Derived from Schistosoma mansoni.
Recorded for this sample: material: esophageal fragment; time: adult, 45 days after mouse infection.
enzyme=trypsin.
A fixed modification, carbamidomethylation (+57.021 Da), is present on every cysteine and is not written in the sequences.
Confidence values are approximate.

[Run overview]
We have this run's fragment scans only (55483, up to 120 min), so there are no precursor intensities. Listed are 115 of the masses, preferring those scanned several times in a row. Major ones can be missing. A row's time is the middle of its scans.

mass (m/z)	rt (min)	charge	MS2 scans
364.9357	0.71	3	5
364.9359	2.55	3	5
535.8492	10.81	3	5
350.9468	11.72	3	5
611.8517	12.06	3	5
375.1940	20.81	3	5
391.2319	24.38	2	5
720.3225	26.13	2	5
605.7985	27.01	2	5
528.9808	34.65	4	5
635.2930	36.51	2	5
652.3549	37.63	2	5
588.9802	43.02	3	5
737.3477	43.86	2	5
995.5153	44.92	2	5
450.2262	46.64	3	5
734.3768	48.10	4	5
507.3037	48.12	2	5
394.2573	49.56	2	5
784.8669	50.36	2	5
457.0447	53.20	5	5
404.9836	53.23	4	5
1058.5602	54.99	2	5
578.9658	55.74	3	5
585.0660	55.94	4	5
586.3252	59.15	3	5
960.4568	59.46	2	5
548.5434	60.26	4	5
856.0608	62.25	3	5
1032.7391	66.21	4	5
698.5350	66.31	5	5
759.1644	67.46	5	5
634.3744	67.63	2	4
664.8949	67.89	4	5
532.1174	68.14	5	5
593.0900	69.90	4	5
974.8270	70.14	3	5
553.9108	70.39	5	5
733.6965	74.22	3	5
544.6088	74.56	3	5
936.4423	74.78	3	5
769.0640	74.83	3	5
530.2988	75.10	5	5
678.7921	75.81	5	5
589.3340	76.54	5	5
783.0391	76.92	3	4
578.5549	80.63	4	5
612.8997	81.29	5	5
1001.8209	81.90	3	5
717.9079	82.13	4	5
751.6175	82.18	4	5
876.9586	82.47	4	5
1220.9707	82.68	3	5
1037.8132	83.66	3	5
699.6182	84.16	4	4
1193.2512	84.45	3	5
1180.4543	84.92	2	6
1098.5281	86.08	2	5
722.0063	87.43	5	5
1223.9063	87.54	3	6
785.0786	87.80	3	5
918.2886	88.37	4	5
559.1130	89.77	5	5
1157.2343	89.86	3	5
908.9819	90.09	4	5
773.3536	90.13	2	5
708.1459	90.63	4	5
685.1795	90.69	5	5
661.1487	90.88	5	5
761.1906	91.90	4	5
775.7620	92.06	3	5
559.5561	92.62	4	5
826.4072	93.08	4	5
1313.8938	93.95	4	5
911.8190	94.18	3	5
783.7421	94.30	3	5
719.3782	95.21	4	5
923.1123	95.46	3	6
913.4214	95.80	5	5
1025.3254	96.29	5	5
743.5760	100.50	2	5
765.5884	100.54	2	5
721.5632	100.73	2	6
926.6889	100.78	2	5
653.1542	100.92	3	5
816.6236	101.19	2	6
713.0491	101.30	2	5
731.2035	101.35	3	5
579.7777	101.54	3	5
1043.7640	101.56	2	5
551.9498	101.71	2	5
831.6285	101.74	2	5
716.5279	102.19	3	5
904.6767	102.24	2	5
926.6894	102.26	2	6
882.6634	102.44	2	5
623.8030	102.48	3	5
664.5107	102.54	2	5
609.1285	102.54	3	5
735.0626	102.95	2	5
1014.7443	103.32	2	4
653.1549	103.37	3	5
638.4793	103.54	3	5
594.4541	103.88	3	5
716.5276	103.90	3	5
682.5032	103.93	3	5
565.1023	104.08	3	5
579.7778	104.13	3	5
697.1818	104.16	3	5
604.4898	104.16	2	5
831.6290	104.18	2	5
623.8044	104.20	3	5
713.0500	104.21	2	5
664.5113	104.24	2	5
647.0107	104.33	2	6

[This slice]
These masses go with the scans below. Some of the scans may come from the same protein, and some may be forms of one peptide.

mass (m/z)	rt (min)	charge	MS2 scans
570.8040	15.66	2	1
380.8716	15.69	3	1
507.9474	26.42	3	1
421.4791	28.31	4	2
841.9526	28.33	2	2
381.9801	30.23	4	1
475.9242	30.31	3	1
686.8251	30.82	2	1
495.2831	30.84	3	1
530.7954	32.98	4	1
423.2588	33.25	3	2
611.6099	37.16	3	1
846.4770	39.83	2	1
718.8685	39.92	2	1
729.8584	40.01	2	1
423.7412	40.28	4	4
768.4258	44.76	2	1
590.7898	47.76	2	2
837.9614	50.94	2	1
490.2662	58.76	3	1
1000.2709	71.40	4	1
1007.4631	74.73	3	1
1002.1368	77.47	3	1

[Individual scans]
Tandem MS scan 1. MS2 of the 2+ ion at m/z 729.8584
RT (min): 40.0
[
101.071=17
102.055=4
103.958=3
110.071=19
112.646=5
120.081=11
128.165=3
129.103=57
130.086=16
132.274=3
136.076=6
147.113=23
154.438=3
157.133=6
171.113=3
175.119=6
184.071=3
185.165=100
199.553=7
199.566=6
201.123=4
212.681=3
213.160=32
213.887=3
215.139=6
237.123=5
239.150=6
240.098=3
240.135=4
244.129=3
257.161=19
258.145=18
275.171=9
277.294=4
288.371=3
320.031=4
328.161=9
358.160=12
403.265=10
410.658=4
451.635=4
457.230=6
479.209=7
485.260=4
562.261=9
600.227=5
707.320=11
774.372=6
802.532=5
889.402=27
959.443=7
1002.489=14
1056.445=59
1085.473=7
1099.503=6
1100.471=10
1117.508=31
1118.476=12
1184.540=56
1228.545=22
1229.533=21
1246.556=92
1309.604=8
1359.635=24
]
Labelled peaks:
101.071: imm Q
102.055: imm E
120.081: imm F
129.103: y1-H2O
130.086: y1-NH3
147.113: y1
185.165: a2
213.160: b2
257.161: y2-H2O
258.145: y2-NH3
275.171: y2
358.160: LED internal
403.265: y3
457.230: b4
774.372: y6
889.402: y7
1002.489: y8
1056.445: b9
1099.503: y9-H2O
1117.508: y9
1184.540: b10
1228.545: y10-H2O
1229.533: y10-NH3
1246.556: y10
1359.635: y11
Top hit: VLEDIDSFDKQK and a sodium ion in place of a proton (+21.982 Da), position not fixed by the fragments
Match probability: 90%
Other possibilities: none
Protein: Thymosin beta (G4VAQ2)

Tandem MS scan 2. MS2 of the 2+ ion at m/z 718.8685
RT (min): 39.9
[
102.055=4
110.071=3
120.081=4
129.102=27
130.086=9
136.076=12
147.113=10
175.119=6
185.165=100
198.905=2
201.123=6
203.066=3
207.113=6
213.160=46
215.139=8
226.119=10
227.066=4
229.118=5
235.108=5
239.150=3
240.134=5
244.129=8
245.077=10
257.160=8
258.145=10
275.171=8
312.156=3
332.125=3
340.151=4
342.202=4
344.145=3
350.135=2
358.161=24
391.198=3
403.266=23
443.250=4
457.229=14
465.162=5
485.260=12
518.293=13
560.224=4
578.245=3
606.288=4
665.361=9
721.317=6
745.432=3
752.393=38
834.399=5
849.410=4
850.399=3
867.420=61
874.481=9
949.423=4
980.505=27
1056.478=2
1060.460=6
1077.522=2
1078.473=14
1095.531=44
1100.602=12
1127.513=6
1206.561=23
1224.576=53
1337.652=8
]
Against scan 1, the neutral mass is about 21.98 Da lighter. The peaks in common include scan 1's b2, b4, y1, y2 and y3. Shifted by that mass: scan 1's y6 to 752.393, y7 to 867.420, y8 to 980.505, y9 to 1095.531, y10 to 1224.576.
Labelled peaks:
102.055: imm E
120.081: imm F
129.102: y1-H2O
130.086: y1-NH3
147.113: y1
185.165: a2
201.123: DI-CO internal
203.066: DS internal
207.113: SF-CO internal
213.160: b2
227.066: ED-H2O internal
229.118: DI internal
235.108: SF internal
244.129: DK internal
245.077: ED internal
257.160: y2-H2O
258.145: y2-NH3
275.171: y2
332.125: DSF-H2O internal
340.151: LED-H2O internal
342.202: b3
344.145: DID internal
350.135: DSF internal
358.161: LED internal
391.198: FDK internal
403.266: y3
457.229: b4
465.162: DSFD internal
518.293: y4
665.361: y5
752.393: y6
849.410: y7-H2O
850.399: y7-NH3
867.420: y7
980.505: y8
1077.522: y9-H2O
1095.531: y9
1206.561: y10-H2O
1224.576: y10
1337.652: y11
Top hit: VLEDIDSFDKQK
Match probability: 99%
Other possibilities: none
Protein: Thymosin beta (G4VAQ2)

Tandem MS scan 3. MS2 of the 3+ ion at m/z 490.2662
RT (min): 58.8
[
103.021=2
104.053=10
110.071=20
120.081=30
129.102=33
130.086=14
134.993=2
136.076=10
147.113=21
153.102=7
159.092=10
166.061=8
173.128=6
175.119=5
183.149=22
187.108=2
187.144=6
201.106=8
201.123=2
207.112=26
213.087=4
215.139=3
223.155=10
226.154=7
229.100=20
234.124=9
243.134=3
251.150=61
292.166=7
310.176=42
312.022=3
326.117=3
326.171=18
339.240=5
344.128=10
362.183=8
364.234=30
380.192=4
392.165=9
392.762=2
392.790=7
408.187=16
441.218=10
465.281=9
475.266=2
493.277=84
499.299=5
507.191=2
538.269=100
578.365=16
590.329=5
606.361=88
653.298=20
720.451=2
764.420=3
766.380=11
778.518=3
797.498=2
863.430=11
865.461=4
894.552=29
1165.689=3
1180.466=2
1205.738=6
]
Labelled peaks:
104.053: imm M
110.071: imm H
129.102: y1-H2O
130.086: y1-NH3
136.076: imm Y
147.113: y1
201.106: PM-CO internal
213.087: DP internal
215.139: IE-CO internal
223.155: a2
229.100: PM internal
243.134: IE internal
251.150: b2
292.166: y2-H2O
310.176: y2
326.171: PID internal
344.128: DPM internal
362.183: HIE-H2O internal
364.234: b3
380.192: HIE internal
392.165: PMY internal
441.218: y3
465.281: a4
475.266: b4-H2O
493.277: b4
507.191: DPMY internal
538.269: y4
578.365: a5
606.361: b5
653.298: y5
766.380: y6
863.430: y7
Top hit: LHIEIPIDPMYK
Match probability: 99%
Other possibilities: none
Protein: SHSP domain-containing protein (A0A5K4F2Q3)

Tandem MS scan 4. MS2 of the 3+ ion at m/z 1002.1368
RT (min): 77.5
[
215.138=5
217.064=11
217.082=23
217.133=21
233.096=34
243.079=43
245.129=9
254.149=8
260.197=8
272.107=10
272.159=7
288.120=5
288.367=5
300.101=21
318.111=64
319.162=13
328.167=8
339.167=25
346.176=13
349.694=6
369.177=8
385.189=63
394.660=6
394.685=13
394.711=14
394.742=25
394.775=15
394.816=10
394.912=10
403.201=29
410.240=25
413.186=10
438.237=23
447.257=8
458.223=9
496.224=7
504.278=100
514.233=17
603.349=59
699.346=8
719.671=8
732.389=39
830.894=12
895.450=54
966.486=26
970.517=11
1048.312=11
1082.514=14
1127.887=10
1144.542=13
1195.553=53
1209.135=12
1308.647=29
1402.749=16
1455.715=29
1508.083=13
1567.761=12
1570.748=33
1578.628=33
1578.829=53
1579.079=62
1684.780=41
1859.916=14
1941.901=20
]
Labelled peaks:
215.138: IT internal
217.082: TD internal
217.133: PF-CO internal
233.096: a2
243.079: b2-H2O
245.129: PF internal
254.149: GIT-H2O internal
272.159: GIT internal
288.120: TDA internal
300.101: b3-H2O
318.111: b3
319.162: y3
328.167: PFT-H2O internal
346.176: PFT internal
403.201: MGIT internal
413.186: b4-H2O
447.257: y4
504.278: y5
514.233: b5-H2O
603.349: y6
732.389: y7
895.450: y8
966.486: y9
1195.553: y11
1308.647: y12
1455.715: y13
1570.748: y14
1684.780: y15
1941.901: y18
Top hit: EMGITDAPFTGSLNDFLNDAYEVGKDGK
Match probability: 99%
Other possibilities: none
Protein: SHSP domain-containing protein (A0A5K4F2Q3)

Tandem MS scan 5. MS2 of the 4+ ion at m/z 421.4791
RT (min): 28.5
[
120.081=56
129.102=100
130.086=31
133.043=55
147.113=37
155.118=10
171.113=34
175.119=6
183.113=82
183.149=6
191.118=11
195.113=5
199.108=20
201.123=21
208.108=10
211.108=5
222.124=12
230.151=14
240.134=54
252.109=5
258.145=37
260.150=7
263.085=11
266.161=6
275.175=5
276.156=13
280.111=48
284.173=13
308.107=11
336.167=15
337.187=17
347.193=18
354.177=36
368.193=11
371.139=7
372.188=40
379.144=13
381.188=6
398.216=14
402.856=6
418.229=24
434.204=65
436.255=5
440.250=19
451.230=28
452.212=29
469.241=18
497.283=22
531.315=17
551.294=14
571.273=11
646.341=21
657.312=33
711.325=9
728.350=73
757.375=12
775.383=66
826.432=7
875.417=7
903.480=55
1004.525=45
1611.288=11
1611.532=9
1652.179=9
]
Labelled peaks:
129.102: y1-H2O
130.086: y1-NH3
147.113: y1
171.113: PT-CO internal
199.108: PT internal
230.151: a2
240.134: b2-H2O
258.145: b2
266.161: y5^2
276.156: y2
347.193: y3
354.177: b3-H2O
372.188: b3
418.229: y4
451.230: b4-H2O
452.212: b4-NH3
469.241: b4
531.315: y5
551.294: y10^2
571.273: PTKED internal
646.341: y6
757.375: y7-H2O
775.383: y7
903.480: y8
1004.525: y9
Top hit: EKNPLPTKEDIAAEK
Match probability: 99%
Other possibilities: none
Protein: Thymosin beta (G4VAQ2)

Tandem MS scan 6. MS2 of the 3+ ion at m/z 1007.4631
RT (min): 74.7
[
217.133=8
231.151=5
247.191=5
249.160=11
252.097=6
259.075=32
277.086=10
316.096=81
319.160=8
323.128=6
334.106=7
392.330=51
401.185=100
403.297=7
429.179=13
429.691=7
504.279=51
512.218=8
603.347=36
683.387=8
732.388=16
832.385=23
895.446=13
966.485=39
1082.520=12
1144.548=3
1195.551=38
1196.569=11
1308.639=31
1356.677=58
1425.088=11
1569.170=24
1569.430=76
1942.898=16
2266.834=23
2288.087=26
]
Against scan 4, this peptide measures about 15.98 Da heavier. Shared peaks include scan 4's y3, y5, y6, y7, y8, y9, y11 and y12.
Labelled peaks:
259.075: b2-H2O
277.086: b2
316.096: b3-H2O
319.160: y3
334.106: b3
429.179: b4-H2O
504.279: y5
603.347: y6
732.388: y7
895.446: y8
966.485: y9
1195.551: y11
1308.639: y12
Top hit: EM(+15.99)GITDAPFTGSLNDFLNDAYEVGKDGK
Match probability: 90%
Other possibilities: none
Protein: SHSP domain-containing protein (A0A5K4F2Q3)

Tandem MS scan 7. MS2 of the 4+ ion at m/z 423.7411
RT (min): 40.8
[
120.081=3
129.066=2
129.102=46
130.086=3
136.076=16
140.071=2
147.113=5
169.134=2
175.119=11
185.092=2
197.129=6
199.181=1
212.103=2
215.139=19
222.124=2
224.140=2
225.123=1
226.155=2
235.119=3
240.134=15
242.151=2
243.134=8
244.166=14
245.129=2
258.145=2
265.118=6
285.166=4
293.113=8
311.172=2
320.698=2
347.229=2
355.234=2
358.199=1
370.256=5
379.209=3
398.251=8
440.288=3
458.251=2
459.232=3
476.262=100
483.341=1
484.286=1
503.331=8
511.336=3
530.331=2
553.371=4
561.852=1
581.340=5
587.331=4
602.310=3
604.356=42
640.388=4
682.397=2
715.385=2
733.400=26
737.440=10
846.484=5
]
Labelled peaks:
175.119: y1
224.140: b2-H2O
225.123: b2-NH3
242.151: b2
320.698: y5^2
355.234: b3
503.331: y4
640.388: y5
737.440: y6
Top hit: QLLQEIETPHSLKR
Match probability: 90%
Other possibilities: none
Protein: Thymosin beta (G4VAQ2)

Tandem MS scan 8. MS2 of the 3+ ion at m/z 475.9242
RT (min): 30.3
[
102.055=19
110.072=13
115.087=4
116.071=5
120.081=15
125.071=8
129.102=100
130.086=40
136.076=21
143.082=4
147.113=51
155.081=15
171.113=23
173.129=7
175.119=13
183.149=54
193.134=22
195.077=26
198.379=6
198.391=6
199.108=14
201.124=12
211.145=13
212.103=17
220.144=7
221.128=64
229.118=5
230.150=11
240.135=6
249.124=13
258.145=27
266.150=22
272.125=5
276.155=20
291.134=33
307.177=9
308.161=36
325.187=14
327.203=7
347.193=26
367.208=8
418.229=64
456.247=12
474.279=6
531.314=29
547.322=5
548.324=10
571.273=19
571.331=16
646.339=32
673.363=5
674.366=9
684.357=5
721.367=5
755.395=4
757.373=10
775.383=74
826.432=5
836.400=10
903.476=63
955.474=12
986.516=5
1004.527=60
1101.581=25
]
Relative to scan 5, the neutral mass is about 257.14 Da lighter. Shared peaks include scan 5's y2, y3, y4, y5, y6, y7, y8 and y9. Shifted by that mass: scan 5's b4 to 212.103 (b2 here).
Labelled peaks:
102.055: imm E
115.087: AA-CO internal
129.102: y1-H2O
130.086: y1-NH3
143.082: AA internal
147.113: y1
171.113: PT-CO internal
183.149: PL-CO internal
195.077: b2-NH3
199.108: PT internal
201.124: DI-CO internal
211.145: PL internal
212.103: b2
229.118: DI internal
230.150: TK internal
258.145: y2-H2O
272.125: AAE internal
276.155: y2
307.177: b3-H2O
308.161: b3-NH3
325.187: b3
327.203: PTK internal
347.193: y3
418.229: y4
456.247: PTKE internal
531.314: y5
571.273: PTKED internal
646.339: y6
684.357: PTKEDI internal
757.373: y7-H2O
775.383: y7
903.476: y8
986.516: y9-H2O
1004.527: y9
1101.581: y10
Top hit: NPLPTKEDIAAEK
Match probability: 99%
Other possibilities: none
Protein: Thymosin beta (G4VAQ2)

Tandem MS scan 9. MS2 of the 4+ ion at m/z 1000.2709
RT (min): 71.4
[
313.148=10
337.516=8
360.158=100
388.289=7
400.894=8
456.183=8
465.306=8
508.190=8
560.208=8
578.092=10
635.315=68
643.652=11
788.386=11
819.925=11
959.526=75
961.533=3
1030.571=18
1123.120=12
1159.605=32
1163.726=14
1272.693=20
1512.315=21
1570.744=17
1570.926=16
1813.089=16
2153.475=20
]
Labelled peaks:
313.148: PQS internal
360.158: b3
635.315: y5
959.526: y8
1030.571: y9
1159.605: y10
1272.693: y11
Top hit: MIDLPQSIEQTKLECNLTNDGVLLLEAPVKPNNYK
Match probability: 60%
Other possibilities: none
Protein: SHSP domain-containing protein (A0A5K4F2Q3), if the peptide is right

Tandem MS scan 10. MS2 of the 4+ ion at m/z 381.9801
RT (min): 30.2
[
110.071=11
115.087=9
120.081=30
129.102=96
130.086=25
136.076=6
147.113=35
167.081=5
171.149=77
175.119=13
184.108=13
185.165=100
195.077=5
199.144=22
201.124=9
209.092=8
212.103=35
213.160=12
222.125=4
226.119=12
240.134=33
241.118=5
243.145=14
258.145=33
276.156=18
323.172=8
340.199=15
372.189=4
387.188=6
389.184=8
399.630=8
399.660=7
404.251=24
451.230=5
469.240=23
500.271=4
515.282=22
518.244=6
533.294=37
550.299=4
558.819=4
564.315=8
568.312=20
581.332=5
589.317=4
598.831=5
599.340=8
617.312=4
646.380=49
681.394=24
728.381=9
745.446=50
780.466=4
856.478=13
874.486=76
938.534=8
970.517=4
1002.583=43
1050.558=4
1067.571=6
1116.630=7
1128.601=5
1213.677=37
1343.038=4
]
Labelled peaks:
129.102: y1-H2O
130.086: y1-NH3
147.113: y1
171.149: a2
184.108: PN-CO internal
185.165: VL-CO internal
199.144: b2
212.103: PN internal
213.160: VL internal
243.145: NK internal
258.145: y2-H2O
276.156: y2
340.199: PNK internal
372.189: NKE internal
387.188: EKE internal
404.251: y3
469.240: PNKE internal
500.271: IEKE internal
515.282: y4-H2O
533.294: y4
550.299: y9-NH3^2
558.819: y9^2
568.312: PNKEV internal
598.831: y10-NH3^2
646.380: y5
681.394: b12-NH3^2
745.446: y6
780.466: b7
856.478: y7-H2O
874.486: y7
1002.583: y8
1116.630: y9
1213.677: y10
Top hit: VVLPNKEVIEKEK
Match probability: 99%
Other possibilities: none
Protein: Thymosin beta (G4VAQ2)

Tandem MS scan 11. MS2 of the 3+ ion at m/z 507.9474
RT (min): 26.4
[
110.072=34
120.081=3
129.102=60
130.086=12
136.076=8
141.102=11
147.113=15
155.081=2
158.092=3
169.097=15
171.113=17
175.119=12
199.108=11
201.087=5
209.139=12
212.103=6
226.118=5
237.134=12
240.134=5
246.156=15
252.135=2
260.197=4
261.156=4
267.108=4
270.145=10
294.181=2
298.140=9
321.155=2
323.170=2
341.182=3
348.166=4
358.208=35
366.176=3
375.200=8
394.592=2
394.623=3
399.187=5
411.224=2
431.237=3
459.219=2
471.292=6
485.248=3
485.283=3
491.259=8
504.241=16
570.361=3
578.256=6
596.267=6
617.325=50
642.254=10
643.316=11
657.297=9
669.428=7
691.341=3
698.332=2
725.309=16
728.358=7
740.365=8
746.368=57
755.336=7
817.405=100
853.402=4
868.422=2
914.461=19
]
Labelled peaks:
110.072: imm H
129.102: y1-H2O
130.086: y1-NH3
147.113: y1
209.139: a2
237.134: b2
261.156: y2
341.182: y3-NH3
348.166: b3-H2O
358.208: y3
366.176: b3
471.292: y4
570.361: y5
578.256: b5-H2O
596.267: b5
669.428: y6
725.309: b6
853.402: b7
Top hit: HVETEEKVVLPNK
Match probability: 99%
Other possibilities: none
Protein: Thymosin beta (G4VAQ2)

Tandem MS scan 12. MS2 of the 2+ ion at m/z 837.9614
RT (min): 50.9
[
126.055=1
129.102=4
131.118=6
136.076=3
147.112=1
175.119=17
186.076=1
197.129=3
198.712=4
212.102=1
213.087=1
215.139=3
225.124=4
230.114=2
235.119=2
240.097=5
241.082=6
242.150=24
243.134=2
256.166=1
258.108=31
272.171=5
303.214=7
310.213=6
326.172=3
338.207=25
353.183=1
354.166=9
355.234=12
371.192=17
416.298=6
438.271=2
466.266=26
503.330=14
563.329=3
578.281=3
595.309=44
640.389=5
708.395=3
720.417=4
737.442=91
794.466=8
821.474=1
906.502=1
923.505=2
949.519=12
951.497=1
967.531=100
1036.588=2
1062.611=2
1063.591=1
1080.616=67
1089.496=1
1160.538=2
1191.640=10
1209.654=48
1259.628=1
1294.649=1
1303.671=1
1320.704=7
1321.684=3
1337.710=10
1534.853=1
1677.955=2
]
Compared with scan 7, the neutral mass is about 17.03 Da lighter. Recurring here: scan 7's y1, y4, y5 and y6. Shifted by that mass: that scan's b2 to 225.124, b3 to 338.207.
Labelled peaks:
175.119: y1
197.129: a2
215.139: EI-CO internal
225.124: b2
230.114: QE-CO internal
235.119: PH internal
240.097: QE-H2O internal
242.150: LQ internal
243.134: EI internal
258.108: QE internal
303.214: y2
310.213: a3
338.207: b3
353.183: LQE-H2O internal
355.234: LLQ internal
371.192: LQE internal
416.298: y3
438.271: a4
466.266: b4
503.330: y4
563.329: PHSLK internal
578.281: b5-NH3
595.309: b5
640.389: y5
708.395: b6
720.417: y6-NH3
737.442: y6
949.519: y8-H2O
967.531: y8
1062.611: y9-H2O
1063.591: y9-NH3
1080.616: y9
1191.640: y10-H2O
1209.654: y10
1259.628: b11
1337.710: y11
Top hit: (-17.03)-QLLQEIETPHSLKR
Match probability: 99%
Other possibilities: none
Protein: Thymosin beta (G4VAQ2)

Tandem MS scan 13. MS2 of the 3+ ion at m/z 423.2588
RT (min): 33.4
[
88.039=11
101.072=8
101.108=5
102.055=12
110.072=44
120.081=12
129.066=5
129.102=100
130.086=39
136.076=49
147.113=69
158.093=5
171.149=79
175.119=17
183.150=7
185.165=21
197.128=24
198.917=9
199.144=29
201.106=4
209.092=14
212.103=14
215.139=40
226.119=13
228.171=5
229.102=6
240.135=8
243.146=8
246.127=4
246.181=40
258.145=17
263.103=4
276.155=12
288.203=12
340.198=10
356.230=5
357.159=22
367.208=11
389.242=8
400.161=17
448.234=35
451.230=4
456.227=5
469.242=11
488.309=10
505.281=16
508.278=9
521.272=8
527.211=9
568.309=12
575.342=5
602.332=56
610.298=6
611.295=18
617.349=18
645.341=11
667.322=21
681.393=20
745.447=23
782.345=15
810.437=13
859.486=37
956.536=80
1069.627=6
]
Relative to scan 10, this peptide measures about 257.14 Da lighter. Recurring here: that scan's b2, y1 and y2. Moved by the same mass: that scan's y5 to 389.242 (y3 here), y6 to 488.309 (y4 here), y7 to 617.349 (y5 here), y8 to 745.447 (y6 here), y9 to 859.486 (y7 here).
Labelled peaks:
101.108: imm K
102.055: imm E
129.102: y1-H2O
130.086: y1-NH3
147.113: y1
171.149: a2
199.144: b2
258.145: y2-H2O
276.155: y2
340.198: PNK internal
389.242: y3
469.242: PNKE internal
488.309: y4
568.309: PNKEV internal
617.349: y5
681.393: PNKEVI internal
745.447: y6
859.486: y7
956.536: y8
1069.627: y9
Top hit: VVLPNKEVIEK
Match probability: 99%
Other possibilities: none
Protein: Thymosin beta (G4VAQ2)

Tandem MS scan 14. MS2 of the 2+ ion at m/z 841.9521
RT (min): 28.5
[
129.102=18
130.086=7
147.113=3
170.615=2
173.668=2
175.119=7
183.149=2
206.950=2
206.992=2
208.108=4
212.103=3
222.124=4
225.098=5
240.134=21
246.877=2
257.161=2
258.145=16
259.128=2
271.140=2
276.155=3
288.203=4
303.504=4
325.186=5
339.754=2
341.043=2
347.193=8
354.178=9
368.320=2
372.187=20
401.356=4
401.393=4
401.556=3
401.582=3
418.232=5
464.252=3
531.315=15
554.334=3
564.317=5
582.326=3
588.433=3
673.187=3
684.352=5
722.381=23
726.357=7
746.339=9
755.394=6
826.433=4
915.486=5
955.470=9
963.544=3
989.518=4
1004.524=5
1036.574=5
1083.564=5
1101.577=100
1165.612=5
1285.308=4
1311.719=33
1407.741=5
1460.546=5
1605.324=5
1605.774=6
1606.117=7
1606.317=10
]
Same neutral mass as scan 5, at another charge and at about the same time. Shared peaks include that scan's b2, b3, y1, y2, y3, y4, y5 and y9.
Labelled peaks:
129.102: y1-H2O
130.086: y1-NH3
147.113: y1
212.103: NP internal
240.134: b2-H2O
258.145: b2
259.128: y2-NH3
276.155: y2
325.186: NPL internal
347.193: y3
354.178: b3-H2O
372.187: b3
418.232: y4
531.315: y5
554.334: a5
564.317: b5-H2O
582.326: b5
684.352: PTKEDI internal
1004.524: y9
1083.564: y10-H2O
1101.577: y10
1311.719: y12
1407.741: b13
Top hit: EKNPLPTKEDIAAEK
Match probability: 99%
Other possibilities: none
Protein: Thymosin beta (G4VAQ2)

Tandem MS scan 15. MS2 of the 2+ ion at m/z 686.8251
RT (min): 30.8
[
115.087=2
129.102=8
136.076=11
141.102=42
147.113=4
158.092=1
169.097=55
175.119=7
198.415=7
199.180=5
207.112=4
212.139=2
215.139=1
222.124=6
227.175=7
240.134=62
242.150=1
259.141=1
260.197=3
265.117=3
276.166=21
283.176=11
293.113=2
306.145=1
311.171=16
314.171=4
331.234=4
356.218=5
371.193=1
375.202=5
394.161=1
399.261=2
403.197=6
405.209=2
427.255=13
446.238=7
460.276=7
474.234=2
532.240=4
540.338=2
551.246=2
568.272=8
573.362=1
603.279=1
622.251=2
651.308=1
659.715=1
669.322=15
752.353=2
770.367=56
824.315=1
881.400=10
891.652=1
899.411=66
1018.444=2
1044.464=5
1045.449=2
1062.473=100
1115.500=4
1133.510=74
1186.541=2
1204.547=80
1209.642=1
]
Labelled peaks:
136.076: imm Y
141.102: a2
158.092: y1-NH3
169.097: b2
175.119: y1
212.139: a3
222.124: b3-H2O
240.134: b3
259.141: y2-NH3
265.117: TY internal
276.166: y2
283.176: a4
293.113: YE internal
306.145: AAY internal
311.171: b4
394.161: YET internal
403.197: PAAY internal
405.209: y3
446.238: a5
474.234: b5
532.240: PAAYE internal
551.246: y4-NH3
568.272: y4
603.279: b6
651.308: y11^2
669.322: y5
752.353: y6-H2O
770.367: y6
881.400: y7-H2O
899.411: y7
1044.464: y8-H2O
1045.449: y8-NH3
1062.473: y8
1115.500: y9-H2O
1133.510: y9
1186.541: y10-H2O
1204.547: y10
Top hit: APAAYETTYETR
Match probability: 99%
Other possibilities: none
Protein: Putative marvel-containing potential lipid raft-associated protein (G4VKT0)

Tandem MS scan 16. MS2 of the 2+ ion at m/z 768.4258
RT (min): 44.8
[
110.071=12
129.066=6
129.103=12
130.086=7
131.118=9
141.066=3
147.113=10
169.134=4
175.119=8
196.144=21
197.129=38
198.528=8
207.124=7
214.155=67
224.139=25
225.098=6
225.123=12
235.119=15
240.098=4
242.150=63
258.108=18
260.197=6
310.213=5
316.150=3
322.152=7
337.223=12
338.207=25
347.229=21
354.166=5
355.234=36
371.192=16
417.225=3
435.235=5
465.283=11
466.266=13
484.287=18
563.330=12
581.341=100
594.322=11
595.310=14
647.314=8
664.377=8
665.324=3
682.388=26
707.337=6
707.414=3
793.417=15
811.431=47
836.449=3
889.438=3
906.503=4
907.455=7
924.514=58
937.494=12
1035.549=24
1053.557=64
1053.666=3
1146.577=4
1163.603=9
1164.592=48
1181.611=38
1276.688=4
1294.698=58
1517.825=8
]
Relative to scan 7, this peptide measures about 156.10 Da lighter. Recurring here: that scan's b2 and b3. Moved by the same mass: that scan's y4 to 347.229 (y3 here), y5 to 484.287 (y4 here), y6 to 581.341 (y5 here).
Labelled peaks:
110.071: imm H
129.103: y1-H2O
130.086: y1-NH3
147.113: y1
207.124: PH-CO internal
214.155: a2
224.139: b2-H2O
225.098: HS internal
225.123: b2-NH3
235.119: PH internal
240.098: QE-H2O internal
242.150: b2
258.108: QE internal
260.197: y2
322.152: PHS internal
337.223: b3-H2O
338.207: b3-NH3
347.229: y3
355.234: b3
371.192: LQE internal
435.235: PHSL internal
465.283: b4-H2O
466.266: b4-NH3
484.287: y4
563.330: y5-H2O
581.341: y5
594.322: b5-H2O
595.310: b10^2
664.377: y6-H2O
682.388: y6
707.414: b6-H2O
793.417: y7-H2O
811.431: y7
836.449: b7-H2O
906.503: y8-H2O
924.514: y8
937.494: b8-H2O
1053.557: y9
1163.603: y10-H2O
1164.592: y10-NH3
1181.611: y10
1276.688: y11-H2O
1294.698: y11
Top hit: QLLQEIETPHSLK
Match probability: 99%
Other possibilities: none
Protein: Thymosin beta (G4VAQ2)

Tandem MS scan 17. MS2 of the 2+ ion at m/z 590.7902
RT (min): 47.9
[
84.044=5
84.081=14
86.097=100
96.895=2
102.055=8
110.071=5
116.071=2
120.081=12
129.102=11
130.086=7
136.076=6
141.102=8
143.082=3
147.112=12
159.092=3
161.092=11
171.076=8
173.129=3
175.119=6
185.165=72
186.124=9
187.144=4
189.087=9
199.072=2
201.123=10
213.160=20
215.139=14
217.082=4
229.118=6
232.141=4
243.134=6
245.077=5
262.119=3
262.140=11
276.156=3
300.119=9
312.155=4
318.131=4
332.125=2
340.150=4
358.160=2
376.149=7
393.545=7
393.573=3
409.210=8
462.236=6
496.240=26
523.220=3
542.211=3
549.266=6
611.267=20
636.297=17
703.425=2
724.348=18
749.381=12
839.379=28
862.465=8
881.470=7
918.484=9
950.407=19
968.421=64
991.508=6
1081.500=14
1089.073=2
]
Compared with scan 2, the neutral mass is about 256.16 Da lighter. The peaks in common include that scan's b2 and y1. Moved by the same mass: scan 2's y4 to 262.140 (y2 here), y5 to 409.210 (y3 here), y6 to 496.240 (y4 here), y7 to 611.267 (y5 here), y8 to 724.348 (y6 here).
Labelled peaks:
84.044: imm E-H2O
84.081: imm K-NH3
86.097: imm L/I
102.055: imm E
120.081: imm F
129.102: y1-H2O
130.086: y1-NH3
147.112: y1
185.165: a2
201.123: DI-CO internal
213.160: b2
215.139: LE-CO internal
217.082: ED-CO internal
229.118: DI internal
243.134: LE internal
245.077: ED internal
262.140: y2
340.150: LED-H2O internal
358.160: LED internal
409.210: y3
496.240: y4
611.267: y5
724.348: y6
839.379: y7
950.407: y8-H2O
968.421: y8
1081.500: y9
Top hit: VLEDIDSFDK
Match probability: 99%
Other possibilities: none
Protein: Thymosin beta (G4VAQ2)

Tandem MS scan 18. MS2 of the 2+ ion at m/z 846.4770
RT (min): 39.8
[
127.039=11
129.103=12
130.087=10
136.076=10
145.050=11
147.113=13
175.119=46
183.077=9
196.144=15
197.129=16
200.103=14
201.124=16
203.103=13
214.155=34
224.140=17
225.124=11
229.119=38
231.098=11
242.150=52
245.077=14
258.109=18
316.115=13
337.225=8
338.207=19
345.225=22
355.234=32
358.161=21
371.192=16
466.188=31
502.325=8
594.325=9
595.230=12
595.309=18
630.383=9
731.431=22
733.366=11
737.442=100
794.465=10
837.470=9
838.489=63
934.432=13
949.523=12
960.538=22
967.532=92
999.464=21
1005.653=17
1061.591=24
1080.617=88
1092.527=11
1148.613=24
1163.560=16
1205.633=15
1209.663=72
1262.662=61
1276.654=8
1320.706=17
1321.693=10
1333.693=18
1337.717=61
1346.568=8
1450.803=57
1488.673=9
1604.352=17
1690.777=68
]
The same neutral mass as scan 7, in a different charge state. Shared peaks include that scan's b2, b3, y1 and y6.
Labelled peaks:
175.119: y1
201.124: SL internal
203.103: ET-CO internal
214.155: a2
224.140: b2-H2O
225.124: b2-NH3
231.098: ET internal
242.150: b2
258.109: QE internal
337.225: b3-H2O
338.207: b3-NH3
355.234: b3
371.192: LQE internal
594.325: b5-H2O
595.309: b10^2
737.442: y6
837.470: parent-H2O^2
838.489: y7
949.523: y8-H2O
967.532: y8
1080.617: y9
1209.663: y10
1276.654: b11
1337.717: y11
1450.803: y12
Top hit: QLLQEIETPHSLKR
Match probability: 99%
Other possibilities: none
Protein: Thymosin beta (G4VAQ2)
Probably mixed in: LDEAGGSTTQTQELLK, 2+, precursor 845.93. Ions: y1 147.113, b2 229.119, b3 358.161, y4 502.325, y5 630.383, y6 731.431, y8 960.538, y9 1061.591, y10 1148.613, y11 1205.633, y12 1262.662, y13 1333.693

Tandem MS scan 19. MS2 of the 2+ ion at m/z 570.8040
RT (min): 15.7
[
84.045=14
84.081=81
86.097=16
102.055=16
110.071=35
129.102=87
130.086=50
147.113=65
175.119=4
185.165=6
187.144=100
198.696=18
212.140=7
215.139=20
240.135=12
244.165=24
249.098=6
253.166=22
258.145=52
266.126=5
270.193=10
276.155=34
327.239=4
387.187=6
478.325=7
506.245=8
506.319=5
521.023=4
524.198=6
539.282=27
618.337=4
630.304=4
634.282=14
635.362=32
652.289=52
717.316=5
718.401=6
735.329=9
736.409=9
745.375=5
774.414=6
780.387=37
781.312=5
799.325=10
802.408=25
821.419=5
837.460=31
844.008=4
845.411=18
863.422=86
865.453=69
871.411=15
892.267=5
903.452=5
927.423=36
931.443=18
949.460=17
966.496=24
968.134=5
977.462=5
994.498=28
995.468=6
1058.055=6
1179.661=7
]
Labelled peaks:
84.045: imm E-H2O
84.081: imm K-NH3
86.097: imm L/I
102.055: imm E
110.071: imm H
129.102: y1-H2O
130.086: y1-NH3
147.113: y1
253.166: b2-NH3
258.145: y2-H2O
270.193: b2
276.155: y2
387.187: y3-H2O
478.325: a4
506.245: y4
506.319: b4
618.337: b5-NH3
635.362: b5
718.401: b6-H2O
736.409: b6
837.460: a7
865.453: b7
871.411: y7
966.496: a8
977.462: b8-NH3
994.498: b8
Top hit: LRHVETEEK
Match probability: 99%
Other possibilities: none
Protein: Thymosin beta (G4VAQ2)

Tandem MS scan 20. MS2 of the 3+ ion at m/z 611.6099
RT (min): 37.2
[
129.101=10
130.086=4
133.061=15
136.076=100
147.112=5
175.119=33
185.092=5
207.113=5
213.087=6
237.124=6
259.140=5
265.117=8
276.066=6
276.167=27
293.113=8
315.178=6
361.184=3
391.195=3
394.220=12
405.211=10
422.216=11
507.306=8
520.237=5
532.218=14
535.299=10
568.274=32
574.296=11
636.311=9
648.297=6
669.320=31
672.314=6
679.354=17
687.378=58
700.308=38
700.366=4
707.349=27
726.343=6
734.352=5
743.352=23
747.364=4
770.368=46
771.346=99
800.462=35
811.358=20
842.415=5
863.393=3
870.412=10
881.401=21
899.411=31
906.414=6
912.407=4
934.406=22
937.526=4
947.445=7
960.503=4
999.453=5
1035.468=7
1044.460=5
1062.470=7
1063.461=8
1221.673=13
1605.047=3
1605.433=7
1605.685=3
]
Relative to scan 15, this peptide measures about 460.17 Da heavier. The peaks in common include scan 15's y1, y2, y3, y4, y5, y6, y7 and y8. Moved by the same mass: that scan's b3 to 700.308 (b6 here), b4 to 771.346 (b7 here), b5 to 934.406 (b8 here), b6 to 1063.461 (b9 here).
Labelled peaks:
136.076: imm Y
175.119: y1
237.124: TY-CO internal
259.140: y2-NH3
265.117: TY internal
276.167: y2
293.113: YE internal
405.211: y3
532.218: b4
568.274: y4
636.311: b6-CH4SO
669.320: y5
672.314: a6
700.308: b6
707.349: b7-CH4SO
743.352: a7
770.368: y6
771.346: b7
870.412: b8-CH4SO
881.401: y7-H2O
899.411: y7
906.414: a8
934.406: b8
999.453: b9-CH4SO
1044.460: y8-H2O
1062.470: y8
1063.461: b9
Top hit: (+42.01)-M(+15.99)DRAPAAYETTYETR
Match probability: 99%
Other possibilities: none
Protein: Putative marvel-containing potential lipid raft-associated protein (G4VKT0)

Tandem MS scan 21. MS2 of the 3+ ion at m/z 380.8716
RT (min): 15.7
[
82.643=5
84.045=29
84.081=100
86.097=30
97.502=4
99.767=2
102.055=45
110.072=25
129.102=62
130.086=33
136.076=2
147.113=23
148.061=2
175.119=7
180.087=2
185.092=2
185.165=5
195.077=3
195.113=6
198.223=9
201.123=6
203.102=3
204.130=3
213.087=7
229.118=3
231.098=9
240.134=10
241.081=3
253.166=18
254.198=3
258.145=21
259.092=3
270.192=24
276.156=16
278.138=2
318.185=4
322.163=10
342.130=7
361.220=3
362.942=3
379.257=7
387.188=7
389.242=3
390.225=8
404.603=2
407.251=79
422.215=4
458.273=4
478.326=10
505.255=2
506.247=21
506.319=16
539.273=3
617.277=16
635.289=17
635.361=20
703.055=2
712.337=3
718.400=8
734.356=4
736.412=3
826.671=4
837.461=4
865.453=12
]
Same neutral mass as scan 19, at another charge and at about the same time. The peaks in common include that scan's b2, b4, b5, b6, b7, y1, y2 and y4.
Labelled peaks:
84.045: imm E-H2O
84.081: imm K-NH3
86.097: imm L/I
102.055: imm E
110.072: imm H
129.102: y1-H2O
130.086: y1-NH3
147.113: y1
201.123: VE-CO internal
203.102: y3^2
204.130: b3^2
213.087: ET-H2O internal
229.118: VE internal
231.098: ET internal
241.081: EE-H2O internal
253.166: b2-NH3
258.145: y2-H2O
259.092: EE internal
270.192: b2
276.156: y2
318.185: b5^2
379.257: a3
387.188: y3-H2O
389.242: b3-H2O
390.225: b3-NH3
407.251: b3
478.326: a4
505.255: y8-H2O^2
506.247: y4
506.319: b4
617.277: y5-H2O
635.289: y5
635.361: b5
718.400: b6-H2O
734.356: y6
736.412: b6
837.461: a7
865.453: b7
Top hit: LRHVETEEK
Match probability: 99%
Other possibilities: none
Protein: Thymosin beta (G4VAQ2)

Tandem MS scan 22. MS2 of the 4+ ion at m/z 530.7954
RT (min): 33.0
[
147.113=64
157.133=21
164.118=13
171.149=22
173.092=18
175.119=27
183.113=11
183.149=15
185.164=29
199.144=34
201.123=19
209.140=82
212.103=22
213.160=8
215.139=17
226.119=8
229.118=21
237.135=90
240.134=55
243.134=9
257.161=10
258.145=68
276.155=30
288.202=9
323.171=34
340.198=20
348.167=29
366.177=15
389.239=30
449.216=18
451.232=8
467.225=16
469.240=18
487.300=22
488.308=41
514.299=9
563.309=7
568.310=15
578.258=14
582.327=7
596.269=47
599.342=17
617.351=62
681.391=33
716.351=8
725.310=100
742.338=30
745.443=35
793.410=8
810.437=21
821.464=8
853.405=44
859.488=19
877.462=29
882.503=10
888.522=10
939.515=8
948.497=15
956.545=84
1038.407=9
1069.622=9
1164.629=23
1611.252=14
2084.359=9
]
Relative to scan 11, the neutral mass is about 598.33 Da heavier. The peaks in common include that scan's b2, b3, b5, b6, b7 and y1. Shifted by that mass: scan 11's y2 to 859.488 (y7 here), y3 to 956.545 (y8 here), y4 to 1069.622 (y9 here).
Labelled peaks:
147.113: y1
171.149: VV-CO internal
185.164: VL-CO internal
199.144: VV internal
201.123: VE-CO internal
209.140: a2
212.103: PN internal
213.160: VL internal
215.139: IE-CO internal
229.118: VE internal
237.135: b2
243.134: IE internal
258.145: y2-H2O
276.155: y2
340.198: PNK internal
348.167: b3-H2O
366.177: b3
389.239: y3
449.216: b4-H2O
467.225: b4
469.240: PNKE internal
488.308: y4
568.310: PNKEV internal
578.258: b5-H2O
596.269: b5
599.342: y5-H2O
617.351: y5
681.391: PNKEVI internal
725.310: b6
745.443: y6
853.405: b7
859.488: y7
939.515: y8-NH3
956.545: y8
1069.622: y9
1164.629: b10
Top hit: HVETEEKVVLPNKEVIEK
Match probability: 99%
Other possibilities: none
Protein: Thymosin beta (G4VAQ2)

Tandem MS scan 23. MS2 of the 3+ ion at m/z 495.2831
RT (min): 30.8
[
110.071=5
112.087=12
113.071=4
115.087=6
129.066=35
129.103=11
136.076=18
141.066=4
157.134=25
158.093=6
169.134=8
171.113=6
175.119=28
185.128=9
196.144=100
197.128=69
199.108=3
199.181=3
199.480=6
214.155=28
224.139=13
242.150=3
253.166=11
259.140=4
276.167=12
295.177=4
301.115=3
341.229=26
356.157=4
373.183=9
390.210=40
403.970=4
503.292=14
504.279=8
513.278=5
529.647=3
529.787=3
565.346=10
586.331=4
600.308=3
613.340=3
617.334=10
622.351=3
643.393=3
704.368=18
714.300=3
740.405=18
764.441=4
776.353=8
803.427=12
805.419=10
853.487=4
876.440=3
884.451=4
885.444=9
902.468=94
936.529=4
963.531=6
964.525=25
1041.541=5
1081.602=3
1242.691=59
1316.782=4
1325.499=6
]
Labelled peaks:
112.087: imm R-NH3
157.134: IA-CO internal
158.093: y1-NH3
171.113: PT-CO internal
175.119: y1
185.128: IA internal
199.108: PT internal
214.155: a2
224.139: b2-H2O
242.150: b2
259.140: y2-NH3
276.167: y2
295.177: b3-H2O
341.229: AIR internal
373.183: y3-NH3
390.210: y3
503.292: y4
529.787: y9^2
565.346: b5-NH3
586.331: y10^2
600.308: y5-NH3
613.340: y11-NH3^2
617.334: y5
704.368: y6
805.419: y7
884.451: y8-H2O
885.444: y8-NH3
902.468: y8
963.531: b9-H2O
964.525: b9-NH3
1041.541: y9-NH3
1242.691: y11
Top hit: QIAIRPTSNINTR
Match probability: 99%
Other possibilities: none
Protein: SHSP domain-containing protein (A0A5K4F2Q3)

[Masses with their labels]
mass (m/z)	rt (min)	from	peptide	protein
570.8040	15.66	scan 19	LRHVETEEK	Thymosin beta (G4VAQ2)
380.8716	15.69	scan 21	LRHVETEEK	Thymosin beta (G4VAQ2)
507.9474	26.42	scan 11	HVETEEKVVLPNK	Thymosin beta (G4VAQ2)
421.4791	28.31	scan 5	EKNPLPTKEDIAAEK	Thymosin beta (G4VAQ2)
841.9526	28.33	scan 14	EKNPLPTKEDIAAEK	Thymosin beta (G4VAQ2)
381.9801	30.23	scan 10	VVLPNKEVIEKEK	Thymosin beta (G4VAQ2)
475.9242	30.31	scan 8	NPLPTKEDIAAEK	Thymosin beta (G4VAQ2)
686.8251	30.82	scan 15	APAAYETTYETR	Putative marvel-containing potential lipid raft-associated protein (G4VKT0)
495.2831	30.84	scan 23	QIAIRPTSNINTR	SHSP domain-containing protein (A0A5K4F2Q3)
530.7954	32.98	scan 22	HVETEEKVVLPNKEVIEK	Thymosin beta (G4VAQ2)
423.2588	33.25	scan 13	VVLPNKEVIEK	Thymosin beta (G4VAQ2)
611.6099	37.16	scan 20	(+42.01)-M(+15.99)DRAPAAYETTYETR	Putative marvel-containing potential lipid raft-associated protein (G4VKT0)
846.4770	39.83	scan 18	QLLQEIETPHSLKR	Thymosin beta (G4VAQ2)
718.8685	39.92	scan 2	VLEDIDSFDKQK	Thymosin beta (G4VAQ2)
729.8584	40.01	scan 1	VLEDIDSFDKQK plus a sodium ion in place of a proton (+21.982 Da), site not determined	Thymosin beta (G4VAQ2)
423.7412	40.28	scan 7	QLLQEIETPHSLKR	Thymosin beta (G4VAQ2)
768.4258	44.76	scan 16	QLLQEIETPHSLK	Thymosin beta (G4VAQ2)
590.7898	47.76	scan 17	VLEDIDSFDK	Thymosin beta (G4VAQ2)
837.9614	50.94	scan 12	(-17.03)-QLLQEIETPHSLKR	Thymosin beta (G4VAQ2)
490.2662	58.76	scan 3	LHIEIPIDPMYK	SHSP domain-containing protein (A0A5K4F2Q3)
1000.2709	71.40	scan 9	MIDLPQSIEQTKLECNLTNDGVLLLEAPVKPNNYK (uncertain)	SHSP domain-containing protein (A0A5K4F2Q3), if the peptide is right
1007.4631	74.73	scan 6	EM(+15.99)GITDAPFTGSLNDFLNDAYEVGKDGK	SHSP domain-containing protein (A0A5K4F2Q3)
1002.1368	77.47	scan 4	EMGITDAPFTGSLNDFLNDAYEVGKDGK	SHSP domain-containing protein (A0A5K4F2Q3)

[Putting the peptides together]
- Scans 1, 2, 5, 7, 8, 10, 11, 12, 13, 14, 16, 17, 18, 19, 21 and 22: 11 peptides of Thymosin beta (G4VAQ2). These scans cover residues 7-40, 44-57 and 62-76 of its 79 residues.
- Scans 3, 4, 6 and 23: 3 peptides of SHSP domain-containing protein (A0A5K4F2Q3). These scans cover residues 112-139, 230-242 and 270-281 of its 350 residues. Scan 9 may belong here too.
- Scans 15 and 20: 2 peptides of Putative marvel-containing potential lipid raft-associated protein (G4VKT0). These scans cover residues 1-15 of its 215 residues.